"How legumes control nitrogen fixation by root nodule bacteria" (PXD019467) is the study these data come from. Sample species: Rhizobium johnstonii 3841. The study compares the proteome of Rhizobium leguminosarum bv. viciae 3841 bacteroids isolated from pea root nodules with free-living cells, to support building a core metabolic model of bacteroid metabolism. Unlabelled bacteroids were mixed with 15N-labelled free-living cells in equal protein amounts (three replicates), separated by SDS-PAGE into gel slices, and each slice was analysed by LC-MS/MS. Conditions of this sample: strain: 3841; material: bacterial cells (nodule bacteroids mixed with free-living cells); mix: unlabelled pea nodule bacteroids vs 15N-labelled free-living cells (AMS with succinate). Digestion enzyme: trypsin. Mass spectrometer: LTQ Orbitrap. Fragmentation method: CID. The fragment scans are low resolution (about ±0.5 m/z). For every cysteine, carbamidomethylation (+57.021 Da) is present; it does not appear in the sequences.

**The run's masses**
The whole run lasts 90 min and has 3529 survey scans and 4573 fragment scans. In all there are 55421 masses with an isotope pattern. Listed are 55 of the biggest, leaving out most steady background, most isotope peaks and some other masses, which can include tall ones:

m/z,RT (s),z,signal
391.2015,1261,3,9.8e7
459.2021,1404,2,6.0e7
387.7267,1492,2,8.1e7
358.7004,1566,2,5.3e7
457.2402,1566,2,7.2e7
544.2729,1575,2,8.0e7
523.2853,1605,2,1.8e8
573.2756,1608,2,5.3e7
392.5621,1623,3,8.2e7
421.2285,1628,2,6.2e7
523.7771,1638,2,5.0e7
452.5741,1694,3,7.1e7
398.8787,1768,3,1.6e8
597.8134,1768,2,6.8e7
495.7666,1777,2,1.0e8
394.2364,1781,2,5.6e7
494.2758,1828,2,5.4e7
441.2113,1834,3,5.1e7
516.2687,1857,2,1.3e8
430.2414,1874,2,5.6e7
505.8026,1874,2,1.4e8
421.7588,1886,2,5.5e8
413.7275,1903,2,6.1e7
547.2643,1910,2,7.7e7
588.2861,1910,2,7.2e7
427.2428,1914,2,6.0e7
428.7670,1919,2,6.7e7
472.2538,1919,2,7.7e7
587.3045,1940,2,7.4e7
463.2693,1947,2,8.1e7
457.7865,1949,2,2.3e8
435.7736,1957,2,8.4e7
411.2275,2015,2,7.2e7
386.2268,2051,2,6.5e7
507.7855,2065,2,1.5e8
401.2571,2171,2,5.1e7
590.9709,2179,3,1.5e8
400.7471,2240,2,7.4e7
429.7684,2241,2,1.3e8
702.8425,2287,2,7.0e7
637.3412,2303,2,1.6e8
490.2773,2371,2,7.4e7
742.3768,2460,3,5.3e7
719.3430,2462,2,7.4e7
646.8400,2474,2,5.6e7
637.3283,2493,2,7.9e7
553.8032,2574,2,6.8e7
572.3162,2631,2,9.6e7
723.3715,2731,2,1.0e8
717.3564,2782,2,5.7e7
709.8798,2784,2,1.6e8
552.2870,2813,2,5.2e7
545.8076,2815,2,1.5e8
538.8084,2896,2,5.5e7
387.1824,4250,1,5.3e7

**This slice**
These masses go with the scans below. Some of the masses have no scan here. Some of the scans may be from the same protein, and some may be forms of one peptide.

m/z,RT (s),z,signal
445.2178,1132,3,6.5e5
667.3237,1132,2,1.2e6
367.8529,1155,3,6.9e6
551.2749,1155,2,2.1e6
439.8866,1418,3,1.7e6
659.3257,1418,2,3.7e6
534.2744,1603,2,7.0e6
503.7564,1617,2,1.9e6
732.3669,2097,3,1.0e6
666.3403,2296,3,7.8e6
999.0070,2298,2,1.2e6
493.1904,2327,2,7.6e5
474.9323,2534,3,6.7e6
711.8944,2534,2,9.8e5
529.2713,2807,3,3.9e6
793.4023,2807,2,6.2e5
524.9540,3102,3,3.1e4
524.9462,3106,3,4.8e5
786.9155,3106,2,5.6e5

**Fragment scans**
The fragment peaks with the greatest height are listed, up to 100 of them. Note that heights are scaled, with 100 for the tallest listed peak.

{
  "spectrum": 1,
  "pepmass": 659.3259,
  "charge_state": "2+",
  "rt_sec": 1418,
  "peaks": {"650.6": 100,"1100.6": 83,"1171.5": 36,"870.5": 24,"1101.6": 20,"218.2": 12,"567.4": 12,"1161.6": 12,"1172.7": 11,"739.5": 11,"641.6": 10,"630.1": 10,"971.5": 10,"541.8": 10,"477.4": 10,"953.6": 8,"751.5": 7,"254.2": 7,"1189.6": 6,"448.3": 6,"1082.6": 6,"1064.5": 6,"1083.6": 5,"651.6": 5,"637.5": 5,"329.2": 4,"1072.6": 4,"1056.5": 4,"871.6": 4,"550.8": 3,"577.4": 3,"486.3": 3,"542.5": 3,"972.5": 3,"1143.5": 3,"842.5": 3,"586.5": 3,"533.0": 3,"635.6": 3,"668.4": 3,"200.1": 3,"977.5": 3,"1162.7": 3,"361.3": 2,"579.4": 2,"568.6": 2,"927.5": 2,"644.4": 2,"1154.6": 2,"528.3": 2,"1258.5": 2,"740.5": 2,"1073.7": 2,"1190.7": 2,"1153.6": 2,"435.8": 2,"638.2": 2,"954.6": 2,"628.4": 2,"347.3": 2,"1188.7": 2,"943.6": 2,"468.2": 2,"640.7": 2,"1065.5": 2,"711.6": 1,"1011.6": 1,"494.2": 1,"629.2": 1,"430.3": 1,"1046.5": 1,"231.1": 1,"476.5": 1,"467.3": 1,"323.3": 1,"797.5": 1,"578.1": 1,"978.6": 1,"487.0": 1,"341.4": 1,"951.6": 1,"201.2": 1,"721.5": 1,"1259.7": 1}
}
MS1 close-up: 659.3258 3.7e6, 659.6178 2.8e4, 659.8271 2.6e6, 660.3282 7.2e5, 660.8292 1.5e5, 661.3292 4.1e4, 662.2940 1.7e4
Likeliest peptide: RPSPETAMTEAK (0.99)
From: Probable branched-chain-amino-acid aminotransferase (ilvE, Q1MJN7)
Identified fragments: y2-18 at 200.1, y2 at 218.2, b2 at 254.2, y3-18 at 329.2, y4 at 448.3, b9-18^2 at 477.4, b9^2 at 486.3, y10^2 at 533.0, b10-18^2 at 541.8, b5 at 567.4, y5 at 579.4, precursor-18^2 at 650.6, b6 at 668.4, b7 at 739.5, b7 isotope at 740.5, y7 at 751.5, a8 at 842.5, b8 at 870.5, b8 isotope at 871.6, b9-18 at 953.6, b9-18 isotope at 954.6, b9 at 971.5, b9 isotope at 972.5, y9 at 977.5, y9 isotope at 978.6, y10 at 1064.5, y10 isotope at 1065.5, a10 at 1072.6, b10-18 at 1082.6, b10 at 1100.6, b10 isotope at 1101.6, y11 at 1161.6, y11 isotope at 1162.7, b11 at 1171.5, b11 isotope at 1172.7

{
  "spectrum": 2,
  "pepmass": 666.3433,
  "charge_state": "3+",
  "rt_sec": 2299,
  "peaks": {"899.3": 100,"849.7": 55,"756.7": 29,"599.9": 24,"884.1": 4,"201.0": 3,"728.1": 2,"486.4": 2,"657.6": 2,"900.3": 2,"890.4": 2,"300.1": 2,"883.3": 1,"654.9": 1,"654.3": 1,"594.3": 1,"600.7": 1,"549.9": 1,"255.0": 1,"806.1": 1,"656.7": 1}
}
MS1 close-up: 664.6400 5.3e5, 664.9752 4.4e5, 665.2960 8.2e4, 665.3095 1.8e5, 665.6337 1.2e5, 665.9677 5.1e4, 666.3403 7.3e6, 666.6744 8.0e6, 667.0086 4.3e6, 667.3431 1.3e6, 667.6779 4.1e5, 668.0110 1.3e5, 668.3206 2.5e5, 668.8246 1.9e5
Likeliest peptide: TVVWGENIHETTNEIVR (0.90)
From: Transporter component protein (RL3686, Q1MD04)
Identified fragments: b2 at 201.0, b4 at 486.4, y15^3 at 599.9, y12^2 at 728.1, y13^2 at 756.7, y14^2 at 849.7, y15^2 or b8 at 899.3

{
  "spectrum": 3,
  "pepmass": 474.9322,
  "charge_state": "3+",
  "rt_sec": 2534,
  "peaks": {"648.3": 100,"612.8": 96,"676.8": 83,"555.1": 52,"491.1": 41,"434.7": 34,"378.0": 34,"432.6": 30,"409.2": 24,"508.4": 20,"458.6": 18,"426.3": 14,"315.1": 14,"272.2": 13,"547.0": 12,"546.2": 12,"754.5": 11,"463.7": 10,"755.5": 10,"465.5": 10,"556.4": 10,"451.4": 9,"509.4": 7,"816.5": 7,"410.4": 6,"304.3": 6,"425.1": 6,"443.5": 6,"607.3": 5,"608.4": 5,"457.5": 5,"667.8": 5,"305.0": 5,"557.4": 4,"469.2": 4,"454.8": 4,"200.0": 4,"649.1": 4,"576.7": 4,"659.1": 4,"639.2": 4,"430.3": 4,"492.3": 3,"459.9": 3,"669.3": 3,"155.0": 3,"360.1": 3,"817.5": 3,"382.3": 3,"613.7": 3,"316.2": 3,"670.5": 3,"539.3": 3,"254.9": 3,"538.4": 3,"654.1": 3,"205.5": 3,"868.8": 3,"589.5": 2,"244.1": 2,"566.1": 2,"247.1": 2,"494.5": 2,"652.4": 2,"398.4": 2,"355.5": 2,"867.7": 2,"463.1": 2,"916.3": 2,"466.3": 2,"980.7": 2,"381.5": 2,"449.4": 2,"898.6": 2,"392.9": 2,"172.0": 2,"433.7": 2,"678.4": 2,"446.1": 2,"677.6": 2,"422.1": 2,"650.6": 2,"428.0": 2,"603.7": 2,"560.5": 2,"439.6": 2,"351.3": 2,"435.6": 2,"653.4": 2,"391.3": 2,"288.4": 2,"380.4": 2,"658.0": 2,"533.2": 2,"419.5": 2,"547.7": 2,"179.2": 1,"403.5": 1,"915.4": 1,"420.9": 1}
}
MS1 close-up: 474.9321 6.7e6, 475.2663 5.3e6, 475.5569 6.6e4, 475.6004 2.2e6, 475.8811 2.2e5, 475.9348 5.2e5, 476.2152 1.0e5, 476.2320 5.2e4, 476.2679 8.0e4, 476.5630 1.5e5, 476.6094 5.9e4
Likeliest peptide: AGADQLLFVVHPR (0.99)
From: MYG1 family protein (RL3048, Q1MET9)
Identified fragments: b3 at 200.0, y2 at 272.2, b4 at 315.1, y6^2 at 378.0, y3 at 409.2, y3 isotope at 410.4, y11^3 at 432.6, y7^2 at 434.7, y12^3 at 451.4, b9^2 at 458.6, y8^2 at 491.1, y4 at 508.4, y4 isotope at 509.4, y9^2 at 555.1, y5 at 607.3, y10^2 at 612.8, y11^2 at 648.3, b7 at 669.3, y12^2 at 676.8, y6 at 754.5, b8 at 816.5, b8 isotope at 817.5

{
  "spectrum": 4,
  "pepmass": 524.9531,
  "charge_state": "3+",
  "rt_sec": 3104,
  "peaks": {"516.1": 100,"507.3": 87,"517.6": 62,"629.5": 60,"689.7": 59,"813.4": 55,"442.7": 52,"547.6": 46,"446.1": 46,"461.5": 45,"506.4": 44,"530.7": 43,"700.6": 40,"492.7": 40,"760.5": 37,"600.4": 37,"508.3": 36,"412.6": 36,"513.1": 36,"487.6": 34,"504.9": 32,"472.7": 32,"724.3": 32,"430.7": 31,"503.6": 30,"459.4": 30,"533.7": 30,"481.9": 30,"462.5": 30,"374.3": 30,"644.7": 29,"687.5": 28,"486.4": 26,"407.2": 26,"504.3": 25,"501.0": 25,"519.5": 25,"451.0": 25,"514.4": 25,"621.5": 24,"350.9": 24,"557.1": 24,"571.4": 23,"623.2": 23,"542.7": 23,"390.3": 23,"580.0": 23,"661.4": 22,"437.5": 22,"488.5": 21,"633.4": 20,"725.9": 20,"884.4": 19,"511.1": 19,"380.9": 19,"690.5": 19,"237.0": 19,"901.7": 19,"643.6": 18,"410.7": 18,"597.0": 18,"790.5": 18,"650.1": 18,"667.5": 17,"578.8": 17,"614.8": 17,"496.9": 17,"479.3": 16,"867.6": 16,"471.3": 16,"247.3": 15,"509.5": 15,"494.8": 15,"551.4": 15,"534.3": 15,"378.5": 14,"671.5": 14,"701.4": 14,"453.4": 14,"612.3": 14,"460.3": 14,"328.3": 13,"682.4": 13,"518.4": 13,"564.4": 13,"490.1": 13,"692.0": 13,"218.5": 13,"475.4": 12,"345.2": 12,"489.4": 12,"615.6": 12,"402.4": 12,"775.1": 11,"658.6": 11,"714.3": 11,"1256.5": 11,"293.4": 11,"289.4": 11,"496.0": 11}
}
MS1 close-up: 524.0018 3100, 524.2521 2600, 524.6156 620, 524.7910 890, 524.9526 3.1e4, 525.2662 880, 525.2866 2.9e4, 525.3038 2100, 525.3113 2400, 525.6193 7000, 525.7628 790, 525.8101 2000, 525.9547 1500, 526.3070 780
Likeliest peptide: SAEEIVALAWEGVAK (0.90)
From: Probable branched-chain-amino-acid aminotransferase (ilvE, Q1MJN7)
Identified fragments: y2 at 218.5, b7^2 at 350.9, y4 at 374.3, y7^2 at 380.9, y8^2 at 437.5, y5-17 at 486.4, y5 at 503.6, b11^2 at 600.4, y12^2 at 643.6, y6 at 689.7, y6 isotope at 690.5, b7 at 700.6, b7 isotope at 701.4, b14^2 at 714.3, y7 at 760.5

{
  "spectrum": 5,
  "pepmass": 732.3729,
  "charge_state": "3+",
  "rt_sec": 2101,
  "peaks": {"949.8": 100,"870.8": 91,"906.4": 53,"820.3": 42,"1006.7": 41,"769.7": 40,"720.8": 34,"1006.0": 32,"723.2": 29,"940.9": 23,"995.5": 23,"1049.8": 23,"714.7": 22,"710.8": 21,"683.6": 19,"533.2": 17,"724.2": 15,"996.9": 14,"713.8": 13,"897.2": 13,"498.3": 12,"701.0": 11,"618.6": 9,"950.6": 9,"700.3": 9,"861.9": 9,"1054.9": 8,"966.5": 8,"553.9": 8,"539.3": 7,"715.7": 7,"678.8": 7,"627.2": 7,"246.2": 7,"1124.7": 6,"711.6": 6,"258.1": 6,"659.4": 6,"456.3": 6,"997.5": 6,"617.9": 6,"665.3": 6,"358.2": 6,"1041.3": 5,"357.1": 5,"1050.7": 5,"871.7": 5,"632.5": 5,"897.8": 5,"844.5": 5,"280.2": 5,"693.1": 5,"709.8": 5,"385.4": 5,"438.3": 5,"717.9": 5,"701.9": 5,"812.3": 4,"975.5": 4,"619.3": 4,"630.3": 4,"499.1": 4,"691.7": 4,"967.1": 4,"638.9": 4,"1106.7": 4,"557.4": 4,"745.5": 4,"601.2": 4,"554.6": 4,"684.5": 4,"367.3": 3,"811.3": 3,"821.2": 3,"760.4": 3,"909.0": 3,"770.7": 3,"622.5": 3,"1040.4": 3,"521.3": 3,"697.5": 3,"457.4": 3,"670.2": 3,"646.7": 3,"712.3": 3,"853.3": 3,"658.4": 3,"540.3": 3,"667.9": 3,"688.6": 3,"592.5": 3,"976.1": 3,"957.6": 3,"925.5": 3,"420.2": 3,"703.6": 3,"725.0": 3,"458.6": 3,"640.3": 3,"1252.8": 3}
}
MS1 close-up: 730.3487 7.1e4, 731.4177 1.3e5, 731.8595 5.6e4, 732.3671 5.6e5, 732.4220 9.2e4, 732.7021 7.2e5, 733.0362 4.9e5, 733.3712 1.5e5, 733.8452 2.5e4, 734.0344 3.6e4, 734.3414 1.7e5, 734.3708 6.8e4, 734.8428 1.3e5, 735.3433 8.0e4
Likeliest peptide: PSISATTATLQEPEHGLSEAR (0.99)
From: Transporter component protein (RL3686, Q1MD04)
Identified fragments: y2 at 246.2, b5-18 at 438.3, b5 at 456.3, y9^2 at 498.3, b7 at 658.4, y12^2 at 683.6, y20^3 at 700.3, b14^2 at 713.8, y14^2 at 769.7, y15^2 at 820.3, y16-18^2 or y16-17^2 at 861.9, y16^2 at 870.8, y17-18^2 at 897.2, y17^2 at 906.4, y18-18^2 or y18-17^2 at 940.9, y18^2 at 949.8, y9 at 995.5, y19^2 at 1006.0, y20^2 at 1049.8, y10 at 1124.7

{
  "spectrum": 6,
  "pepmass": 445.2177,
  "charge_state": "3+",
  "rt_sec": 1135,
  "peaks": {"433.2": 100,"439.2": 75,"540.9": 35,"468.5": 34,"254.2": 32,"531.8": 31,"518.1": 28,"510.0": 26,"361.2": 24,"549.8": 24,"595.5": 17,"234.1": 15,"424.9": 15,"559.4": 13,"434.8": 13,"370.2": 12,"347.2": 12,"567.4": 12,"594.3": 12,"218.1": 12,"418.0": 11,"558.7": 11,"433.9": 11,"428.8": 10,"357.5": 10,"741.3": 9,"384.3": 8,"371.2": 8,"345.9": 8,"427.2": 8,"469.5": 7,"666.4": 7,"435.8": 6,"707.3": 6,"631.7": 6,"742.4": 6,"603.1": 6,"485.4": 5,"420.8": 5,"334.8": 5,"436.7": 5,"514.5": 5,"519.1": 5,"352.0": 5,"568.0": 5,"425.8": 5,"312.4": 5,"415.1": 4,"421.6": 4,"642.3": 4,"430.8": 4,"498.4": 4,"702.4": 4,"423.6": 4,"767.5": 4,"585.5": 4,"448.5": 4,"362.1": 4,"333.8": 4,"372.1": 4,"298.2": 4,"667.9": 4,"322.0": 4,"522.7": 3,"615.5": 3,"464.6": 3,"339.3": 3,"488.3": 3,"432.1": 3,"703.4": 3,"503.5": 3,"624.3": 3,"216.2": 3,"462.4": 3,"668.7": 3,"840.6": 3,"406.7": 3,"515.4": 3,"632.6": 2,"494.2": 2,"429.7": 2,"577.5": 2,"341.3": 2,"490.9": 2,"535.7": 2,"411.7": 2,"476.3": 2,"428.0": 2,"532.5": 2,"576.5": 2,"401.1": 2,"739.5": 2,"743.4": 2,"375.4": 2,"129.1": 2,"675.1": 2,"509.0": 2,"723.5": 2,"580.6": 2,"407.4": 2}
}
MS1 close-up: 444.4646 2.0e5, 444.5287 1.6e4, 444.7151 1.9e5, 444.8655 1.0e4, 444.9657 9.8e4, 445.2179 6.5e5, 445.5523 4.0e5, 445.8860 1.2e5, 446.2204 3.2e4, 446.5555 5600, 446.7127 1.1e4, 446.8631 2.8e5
Compared with scan 1, this peptide measures about 15.99 Da heavier. Recurring here: that scan's b2, b5, b7 and y2. Moved by the same mass, divided by the ion's charge: scan 1's y5 to 595.5, y7 to 767.5, y10^2 to 540.9.
Likeliest peptide: RPSPETAM(+15.99)TEAK (0.99)
From: Probable branched-chain-amino-acid aminotransferase (ilvE, Q1MJN7)
Identified fragments: y2 at 218.1, b2 at 254.2, b3 at 341.3, y3 at 347.2, b7-18^2 at 361.2, b7^2 at 370.2, y7^2 at 384.3, b8-18^2 at 434.8, precursor-18^3 at 439.2, y10-18^2 at 531.8, y10^2 at 540.9, b10-18^2 at 549.8, b10^2 at 558.7, b5 at 567.4, b11^2 at 594.3, y5 at 595.5, y6 at 666.4, b7 at 739.5, y7 at 767.5

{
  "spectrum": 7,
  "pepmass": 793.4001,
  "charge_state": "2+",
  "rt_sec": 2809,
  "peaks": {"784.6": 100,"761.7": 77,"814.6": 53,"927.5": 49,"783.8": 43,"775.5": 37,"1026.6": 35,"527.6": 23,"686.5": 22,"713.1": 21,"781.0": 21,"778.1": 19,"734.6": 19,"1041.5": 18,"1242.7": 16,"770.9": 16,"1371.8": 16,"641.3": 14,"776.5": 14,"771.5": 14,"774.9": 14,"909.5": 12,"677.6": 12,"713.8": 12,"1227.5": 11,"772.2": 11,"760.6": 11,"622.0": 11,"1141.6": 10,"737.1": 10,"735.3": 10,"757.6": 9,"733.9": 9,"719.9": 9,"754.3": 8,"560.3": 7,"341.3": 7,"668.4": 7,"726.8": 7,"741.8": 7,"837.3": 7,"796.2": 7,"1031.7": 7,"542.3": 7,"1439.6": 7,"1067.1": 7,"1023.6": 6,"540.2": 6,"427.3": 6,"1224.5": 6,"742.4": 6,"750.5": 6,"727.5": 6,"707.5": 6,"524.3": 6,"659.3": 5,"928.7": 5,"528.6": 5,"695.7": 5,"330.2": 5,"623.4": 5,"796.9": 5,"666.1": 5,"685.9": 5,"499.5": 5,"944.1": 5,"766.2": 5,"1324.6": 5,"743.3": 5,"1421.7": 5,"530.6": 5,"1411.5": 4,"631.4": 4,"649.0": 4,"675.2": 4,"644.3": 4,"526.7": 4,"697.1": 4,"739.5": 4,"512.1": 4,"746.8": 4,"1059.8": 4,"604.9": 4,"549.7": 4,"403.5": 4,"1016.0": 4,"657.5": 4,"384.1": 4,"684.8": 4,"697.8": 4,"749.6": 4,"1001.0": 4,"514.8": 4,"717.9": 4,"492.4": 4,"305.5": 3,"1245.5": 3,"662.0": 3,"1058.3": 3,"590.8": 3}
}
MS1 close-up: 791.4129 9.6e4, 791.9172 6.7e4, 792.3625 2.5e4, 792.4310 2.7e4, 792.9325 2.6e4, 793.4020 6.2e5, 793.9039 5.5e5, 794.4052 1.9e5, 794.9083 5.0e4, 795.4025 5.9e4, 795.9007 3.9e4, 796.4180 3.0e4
Likeliest peptide: LTETDVLTWWGHK (0.99)
From: Transporter component protein (RL3686, Q1MD04)
Identified fragments: y3 at 341.3, b4-18 at 427.3, y4 at 527.6, y4 isotope at 528.6, b5-18 at 542.3, b5 at 560.3, y10^2 at 622.0, b6-18 at 641.3, b6 at 659.3, y11-18^2 at 677.6, y11^2 at 686.5, y12^2 at 737.1, b7-18 at 754.3, b7 at 772.2, precursor-18^2 at 784.6, y6 at 814.6, y7-18 at 909.5, y7 at 927.5, y7 isotope at 928.7, y8 at 1026.6, b9-18 at 1041.5, y9 at 1141.6, y10 at 1242.7, b10 at 1245.5, y11 at 1371.8, b12-18 at 1421.7

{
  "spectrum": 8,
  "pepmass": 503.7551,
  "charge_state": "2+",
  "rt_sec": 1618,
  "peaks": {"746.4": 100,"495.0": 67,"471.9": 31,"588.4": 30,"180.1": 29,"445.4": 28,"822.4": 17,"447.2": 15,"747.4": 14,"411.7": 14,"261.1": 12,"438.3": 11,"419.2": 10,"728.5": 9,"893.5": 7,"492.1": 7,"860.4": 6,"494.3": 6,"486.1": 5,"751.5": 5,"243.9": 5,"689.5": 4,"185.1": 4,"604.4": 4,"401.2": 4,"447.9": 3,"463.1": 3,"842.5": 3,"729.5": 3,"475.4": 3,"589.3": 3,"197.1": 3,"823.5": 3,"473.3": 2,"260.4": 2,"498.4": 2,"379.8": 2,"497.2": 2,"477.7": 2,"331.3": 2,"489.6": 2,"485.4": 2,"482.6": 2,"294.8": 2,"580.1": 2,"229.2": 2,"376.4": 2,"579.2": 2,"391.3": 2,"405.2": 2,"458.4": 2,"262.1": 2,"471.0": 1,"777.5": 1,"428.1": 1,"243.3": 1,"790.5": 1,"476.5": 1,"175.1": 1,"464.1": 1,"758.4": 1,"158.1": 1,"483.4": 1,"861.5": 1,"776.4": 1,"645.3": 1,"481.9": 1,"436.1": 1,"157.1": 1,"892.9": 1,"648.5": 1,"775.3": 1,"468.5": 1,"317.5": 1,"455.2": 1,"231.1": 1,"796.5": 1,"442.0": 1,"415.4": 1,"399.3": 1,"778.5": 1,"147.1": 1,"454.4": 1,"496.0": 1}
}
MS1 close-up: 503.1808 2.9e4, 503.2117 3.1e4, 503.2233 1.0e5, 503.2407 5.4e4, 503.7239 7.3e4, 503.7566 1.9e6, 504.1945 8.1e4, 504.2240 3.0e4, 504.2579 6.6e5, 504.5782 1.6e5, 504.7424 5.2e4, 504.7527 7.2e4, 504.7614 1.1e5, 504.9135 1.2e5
Likeliest peptide: LM(+15.99)GTPCALK (0.99)
From: Transporter component protein (RL3686, Q1MD04)
Identified fragments: y2 at 260.4, b2 at 261.1, b4-18 at 401.2, b4 at 419.2, y8-18^2 at 438.3, y8^2 at 447.2, y4-18 at 473.3, precursor-18^2 at 495.0, b5-18 at 498.4, y5 at 588.4, y5 isotope at 589.3, y6 at 689.5, y7-18 at 728.5, y7 at 746.4, b7 at 747.4, b8-18 at 842.5, b8 at 860.4, b8 isotope at 861.5, y8 at 893.5

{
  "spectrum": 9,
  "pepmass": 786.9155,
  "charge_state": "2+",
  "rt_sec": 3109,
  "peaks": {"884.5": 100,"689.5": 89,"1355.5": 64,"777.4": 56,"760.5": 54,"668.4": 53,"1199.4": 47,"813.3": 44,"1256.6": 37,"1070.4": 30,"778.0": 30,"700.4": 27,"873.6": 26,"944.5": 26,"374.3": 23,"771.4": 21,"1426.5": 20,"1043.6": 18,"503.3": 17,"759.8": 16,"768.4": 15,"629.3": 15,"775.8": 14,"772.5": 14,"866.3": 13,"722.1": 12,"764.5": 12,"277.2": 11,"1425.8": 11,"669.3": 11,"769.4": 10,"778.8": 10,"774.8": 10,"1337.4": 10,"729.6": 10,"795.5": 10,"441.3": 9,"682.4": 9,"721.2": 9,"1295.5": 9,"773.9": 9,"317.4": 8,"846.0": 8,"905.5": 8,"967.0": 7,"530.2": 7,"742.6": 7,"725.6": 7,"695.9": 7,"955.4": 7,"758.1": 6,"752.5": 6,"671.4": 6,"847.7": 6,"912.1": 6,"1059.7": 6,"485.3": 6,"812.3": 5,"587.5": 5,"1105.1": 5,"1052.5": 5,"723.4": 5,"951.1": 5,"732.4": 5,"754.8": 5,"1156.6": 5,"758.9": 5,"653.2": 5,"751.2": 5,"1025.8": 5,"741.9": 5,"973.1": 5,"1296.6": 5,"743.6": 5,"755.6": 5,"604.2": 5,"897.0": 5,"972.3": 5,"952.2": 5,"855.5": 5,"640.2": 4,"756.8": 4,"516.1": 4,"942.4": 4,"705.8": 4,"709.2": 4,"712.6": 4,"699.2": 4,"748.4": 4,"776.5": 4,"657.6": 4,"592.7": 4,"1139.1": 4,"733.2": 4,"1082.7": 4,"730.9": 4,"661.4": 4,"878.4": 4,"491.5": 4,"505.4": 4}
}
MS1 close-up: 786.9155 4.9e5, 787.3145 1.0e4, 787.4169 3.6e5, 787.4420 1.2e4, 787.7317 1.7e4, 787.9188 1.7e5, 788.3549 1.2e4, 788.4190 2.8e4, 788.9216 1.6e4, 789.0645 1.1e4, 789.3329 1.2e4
The same neutral mass as scan 4, at another charge and at about the same time. The peaks in common include that scan's b7, y4, y5, y6 and y7.
Likeliest peptide: SAEEIVALAWEGVAK (0.99)
From: Probable branched-chain-amino-acid aminotransferase (ilvE, Q1MJN7)
Identified fragments: y3 at 317.4, y4 at 374.3, y5-18 at 485.3, y5 at 503.3, b5 at 530.2, b6 at 629.3, y6-18 at 671.4, b7-18 at 682.4, y6 at 689.5, b7 at 700.4, y7 at 760.5, precursor-18^2 at 778.0, b8-18 at 795.5, b8 at 813.3, y8-18 at 855.5, b9-18 at 866.3, y8 at 873.6, b9 at 884.5, y9 at 944.5, y10 at 1043.6, b10-18 at 1052.5, b10 at 1070.4, y11 at 1156.6, b11 at 1199.4, b12 at 1256.6, b13 at 1355.5, b14 at 1426.5

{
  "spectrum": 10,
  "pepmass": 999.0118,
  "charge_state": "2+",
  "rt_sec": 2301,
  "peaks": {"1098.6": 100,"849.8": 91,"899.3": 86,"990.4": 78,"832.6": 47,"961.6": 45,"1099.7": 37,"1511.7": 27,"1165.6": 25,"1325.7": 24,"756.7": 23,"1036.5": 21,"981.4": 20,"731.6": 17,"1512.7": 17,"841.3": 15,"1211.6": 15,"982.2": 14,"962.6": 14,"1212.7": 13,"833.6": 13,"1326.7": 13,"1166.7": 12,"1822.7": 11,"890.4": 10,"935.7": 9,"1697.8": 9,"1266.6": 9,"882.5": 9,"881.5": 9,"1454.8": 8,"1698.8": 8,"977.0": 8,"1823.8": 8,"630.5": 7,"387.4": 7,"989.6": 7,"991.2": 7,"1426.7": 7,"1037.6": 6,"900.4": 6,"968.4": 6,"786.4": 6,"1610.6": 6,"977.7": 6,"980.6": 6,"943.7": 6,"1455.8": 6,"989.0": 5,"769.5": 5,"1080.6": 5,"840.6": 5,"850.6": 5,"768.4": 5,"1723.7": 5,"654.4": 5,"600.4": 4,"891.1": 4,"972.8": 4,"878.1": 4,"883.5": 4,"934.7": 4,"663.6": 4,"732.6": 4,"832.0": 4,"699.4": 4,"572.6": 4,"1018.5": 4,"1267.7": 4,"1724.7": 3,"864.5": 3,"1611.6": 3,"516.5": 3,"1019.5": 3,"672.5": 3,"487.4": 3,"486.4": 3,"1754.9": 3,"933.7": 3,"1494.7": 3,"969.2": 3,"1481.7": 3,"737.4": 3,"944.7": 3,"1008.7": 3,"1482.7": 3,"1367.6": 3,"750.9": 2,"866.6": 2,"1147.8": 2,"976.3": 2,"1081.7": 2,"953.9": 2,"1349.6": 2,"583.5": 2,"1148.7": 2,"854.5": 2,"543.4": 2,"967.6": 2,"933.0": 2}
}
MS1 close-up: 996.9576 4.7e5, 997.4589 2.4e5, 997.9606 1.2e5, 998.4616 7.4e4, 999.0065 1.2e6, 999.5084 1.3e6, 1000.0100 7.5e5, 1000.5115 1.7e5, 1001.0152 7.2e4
The same neutral mass as scan 2, in a different charge state and at about the same time. Shared peaks include that scan's b4, y13^2 and y14^2.
Likeliest peptide: TVVWGENIHETTNEIVR (0.99)
From: Transporter component protein (RL3686, Q1MD04)
Identified fragments: y3 at 387.4, b4 at 486.4, b5 at 543.4, y5 at 630.5, b6 at 672.5, y6 at 731.6, y6 isotope at 732.6, y13^2 at 756.7, b7-18 at 768.4, b7-17 at 769.5, b7 at 786.4, y7 at 832.6, y7 isotope at 833.6, y14^2 at 849.8, b8-18 at 881.5, b8-17 at 882.5, b8-17 isotope at 883.5, b8 or y15^2 at 899.3, y8 at 961.6, y8 isotope at 962.6, precursor-18^2 at 990.4, b9-18 at 1018.5, b9 at 1036.5, b9 isotope at 1037.6, y9-18 at 1080.6, y9-18 isotope at 1081.7, y9 at 1098.6, y9 isotope at 1099.7, b10 at 1165.6, b10 isotope at 1166.7, y10 at 1211.6, y10 isotope at 1212.7, b11 at 1266.6, b11 isotope at 1267.7, y11 at 1325.7, y11 isotope at 1326.7, b12-18 at 1349.6, b12 at 1367.6, y12 at 1454.8, y12 isotope at 1455.8, b13 at 1481.7, b13 isotope at 1482.7, y13-17 at 1494.7, y13 at 1511.7, y13 isotope at 1512.7, b14 at 1610.6, b14 isotope at 1611.6, y14 at 1697.8, y14 isotope at 1698.8, b15 at 1723.7, b15 isotope at 1724.7, b16 at 1822.7, b16 isotope at 1823.8

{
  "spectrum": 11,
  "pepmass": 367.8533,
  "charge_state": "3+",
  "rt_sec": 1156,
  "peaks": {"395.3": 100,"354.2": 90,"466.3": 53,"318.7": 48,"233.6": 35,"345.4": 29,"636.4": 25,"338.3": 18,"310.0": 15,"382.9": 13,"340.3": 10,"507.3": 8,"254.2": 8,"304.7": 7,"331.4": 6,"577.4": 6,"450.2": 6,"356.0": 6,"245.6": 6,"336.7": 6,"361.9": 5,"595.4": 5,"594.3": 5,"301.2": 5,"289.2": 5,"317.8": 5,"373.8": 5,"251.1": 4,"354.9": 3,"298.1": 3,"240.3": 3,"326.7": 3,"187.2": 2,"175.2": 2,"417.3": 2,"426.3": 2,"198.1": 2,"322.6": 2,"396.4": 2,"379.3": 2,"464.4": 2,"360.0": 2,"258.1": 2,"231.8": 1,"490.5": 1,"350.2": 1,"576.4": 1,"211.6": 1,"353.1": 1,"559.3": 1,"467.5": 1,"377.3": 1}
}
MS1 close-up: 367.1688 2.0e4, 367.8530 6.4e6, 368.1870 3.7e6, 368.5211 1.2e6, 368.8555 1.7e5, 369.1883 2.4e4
Likeliest peptide: LHQAGEAGYR (0.99)
From: Transporter component protein (RL3686, Q1MD04)
Identified fragments: y1 at 175.2, y4^2 at 233.6, b2 at 251.1, b5^2 at 254.2, b6^2 at 318.7, y6^2 at 326.7, y2 at 338.3, b7-18^2 at 345.4, b7^2 at 354.2, b8^2 at 382.9, y3 at 395.3, y3 isotope at 396.4, y8^2 at 426.3, y4 at 466.3, y4 isotope at 467.5, b5 at 507.3, y5 at 595.4, b6 at 636.4

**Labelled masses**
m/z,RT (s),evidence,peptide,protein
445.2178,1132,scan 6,RPSPETAM(+15.99)TEAK,ilvE
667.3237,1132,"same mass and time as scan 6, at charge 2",RPSPETAM(+15.99)TEAK,ilvE
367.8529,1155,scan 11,LHQAGEAGYR,Transporter component protein (Q1MD04)
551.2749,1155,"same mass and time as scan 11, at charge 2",LHQAGEAGYR,Transporter component protein (Q1MD04)
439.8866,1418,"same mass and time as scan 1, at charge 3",RPSPETAMTEAK,ilvE
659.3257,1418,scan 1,RPSPETAMTEAK,ilvE
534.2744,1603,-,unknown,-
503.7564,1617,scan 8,LM(+15.99)GTPCALK,Transporter component protein (Q1MD04)
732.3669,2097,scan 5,PSISATTATLQEPEHGLSEAR,Transporter component protein (Q1MD04)
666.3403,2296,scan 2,TVVWGENIHETTNEIVR,Transporter component protein (Q1MD04)
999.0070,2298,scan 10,TVVWGENIHETTNEIVR,Transporter component protein (Q1MD04)
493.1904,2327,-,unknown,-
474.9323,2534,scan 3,AGADQLLFVVHPR,MYG1 family protein (Q1MET9)
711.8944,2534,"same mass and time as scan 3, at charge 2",AGADQLLFVVHPR,MYG1 family protein (Q1MET9)
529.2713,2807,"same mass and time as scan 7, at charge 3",LTETDVLTWWGHK,Transporter component protein (Q1MD04)
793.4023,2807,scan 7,LTETDVLTWWGHK,Transporter component protein (Q1MD04)
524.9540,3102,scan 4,SAEEIVALAWEGVAK,ilvE
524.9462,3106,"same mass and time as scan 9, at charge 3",SAEEIVALAWEGVAK,ilvE
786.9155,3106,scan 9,SAEEIVALAWEGVAK,ilvE

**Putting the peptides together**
- Scans 1, 4, 6 and 9: 2 peptides of Probable branched-chain-amino-acid aminotransferase (ilvE, Q1MJN7). These scans cover residues 75-89 and 146-157 of its 295 residues.
- Scans 2, 5, 7, 8, 10 and 11: 5 peptides of Transporter component protein (RL3686, Q1MD04). These scans cover residues 5-21, 40-73, 111-119 and 252-261 of its 261 residues.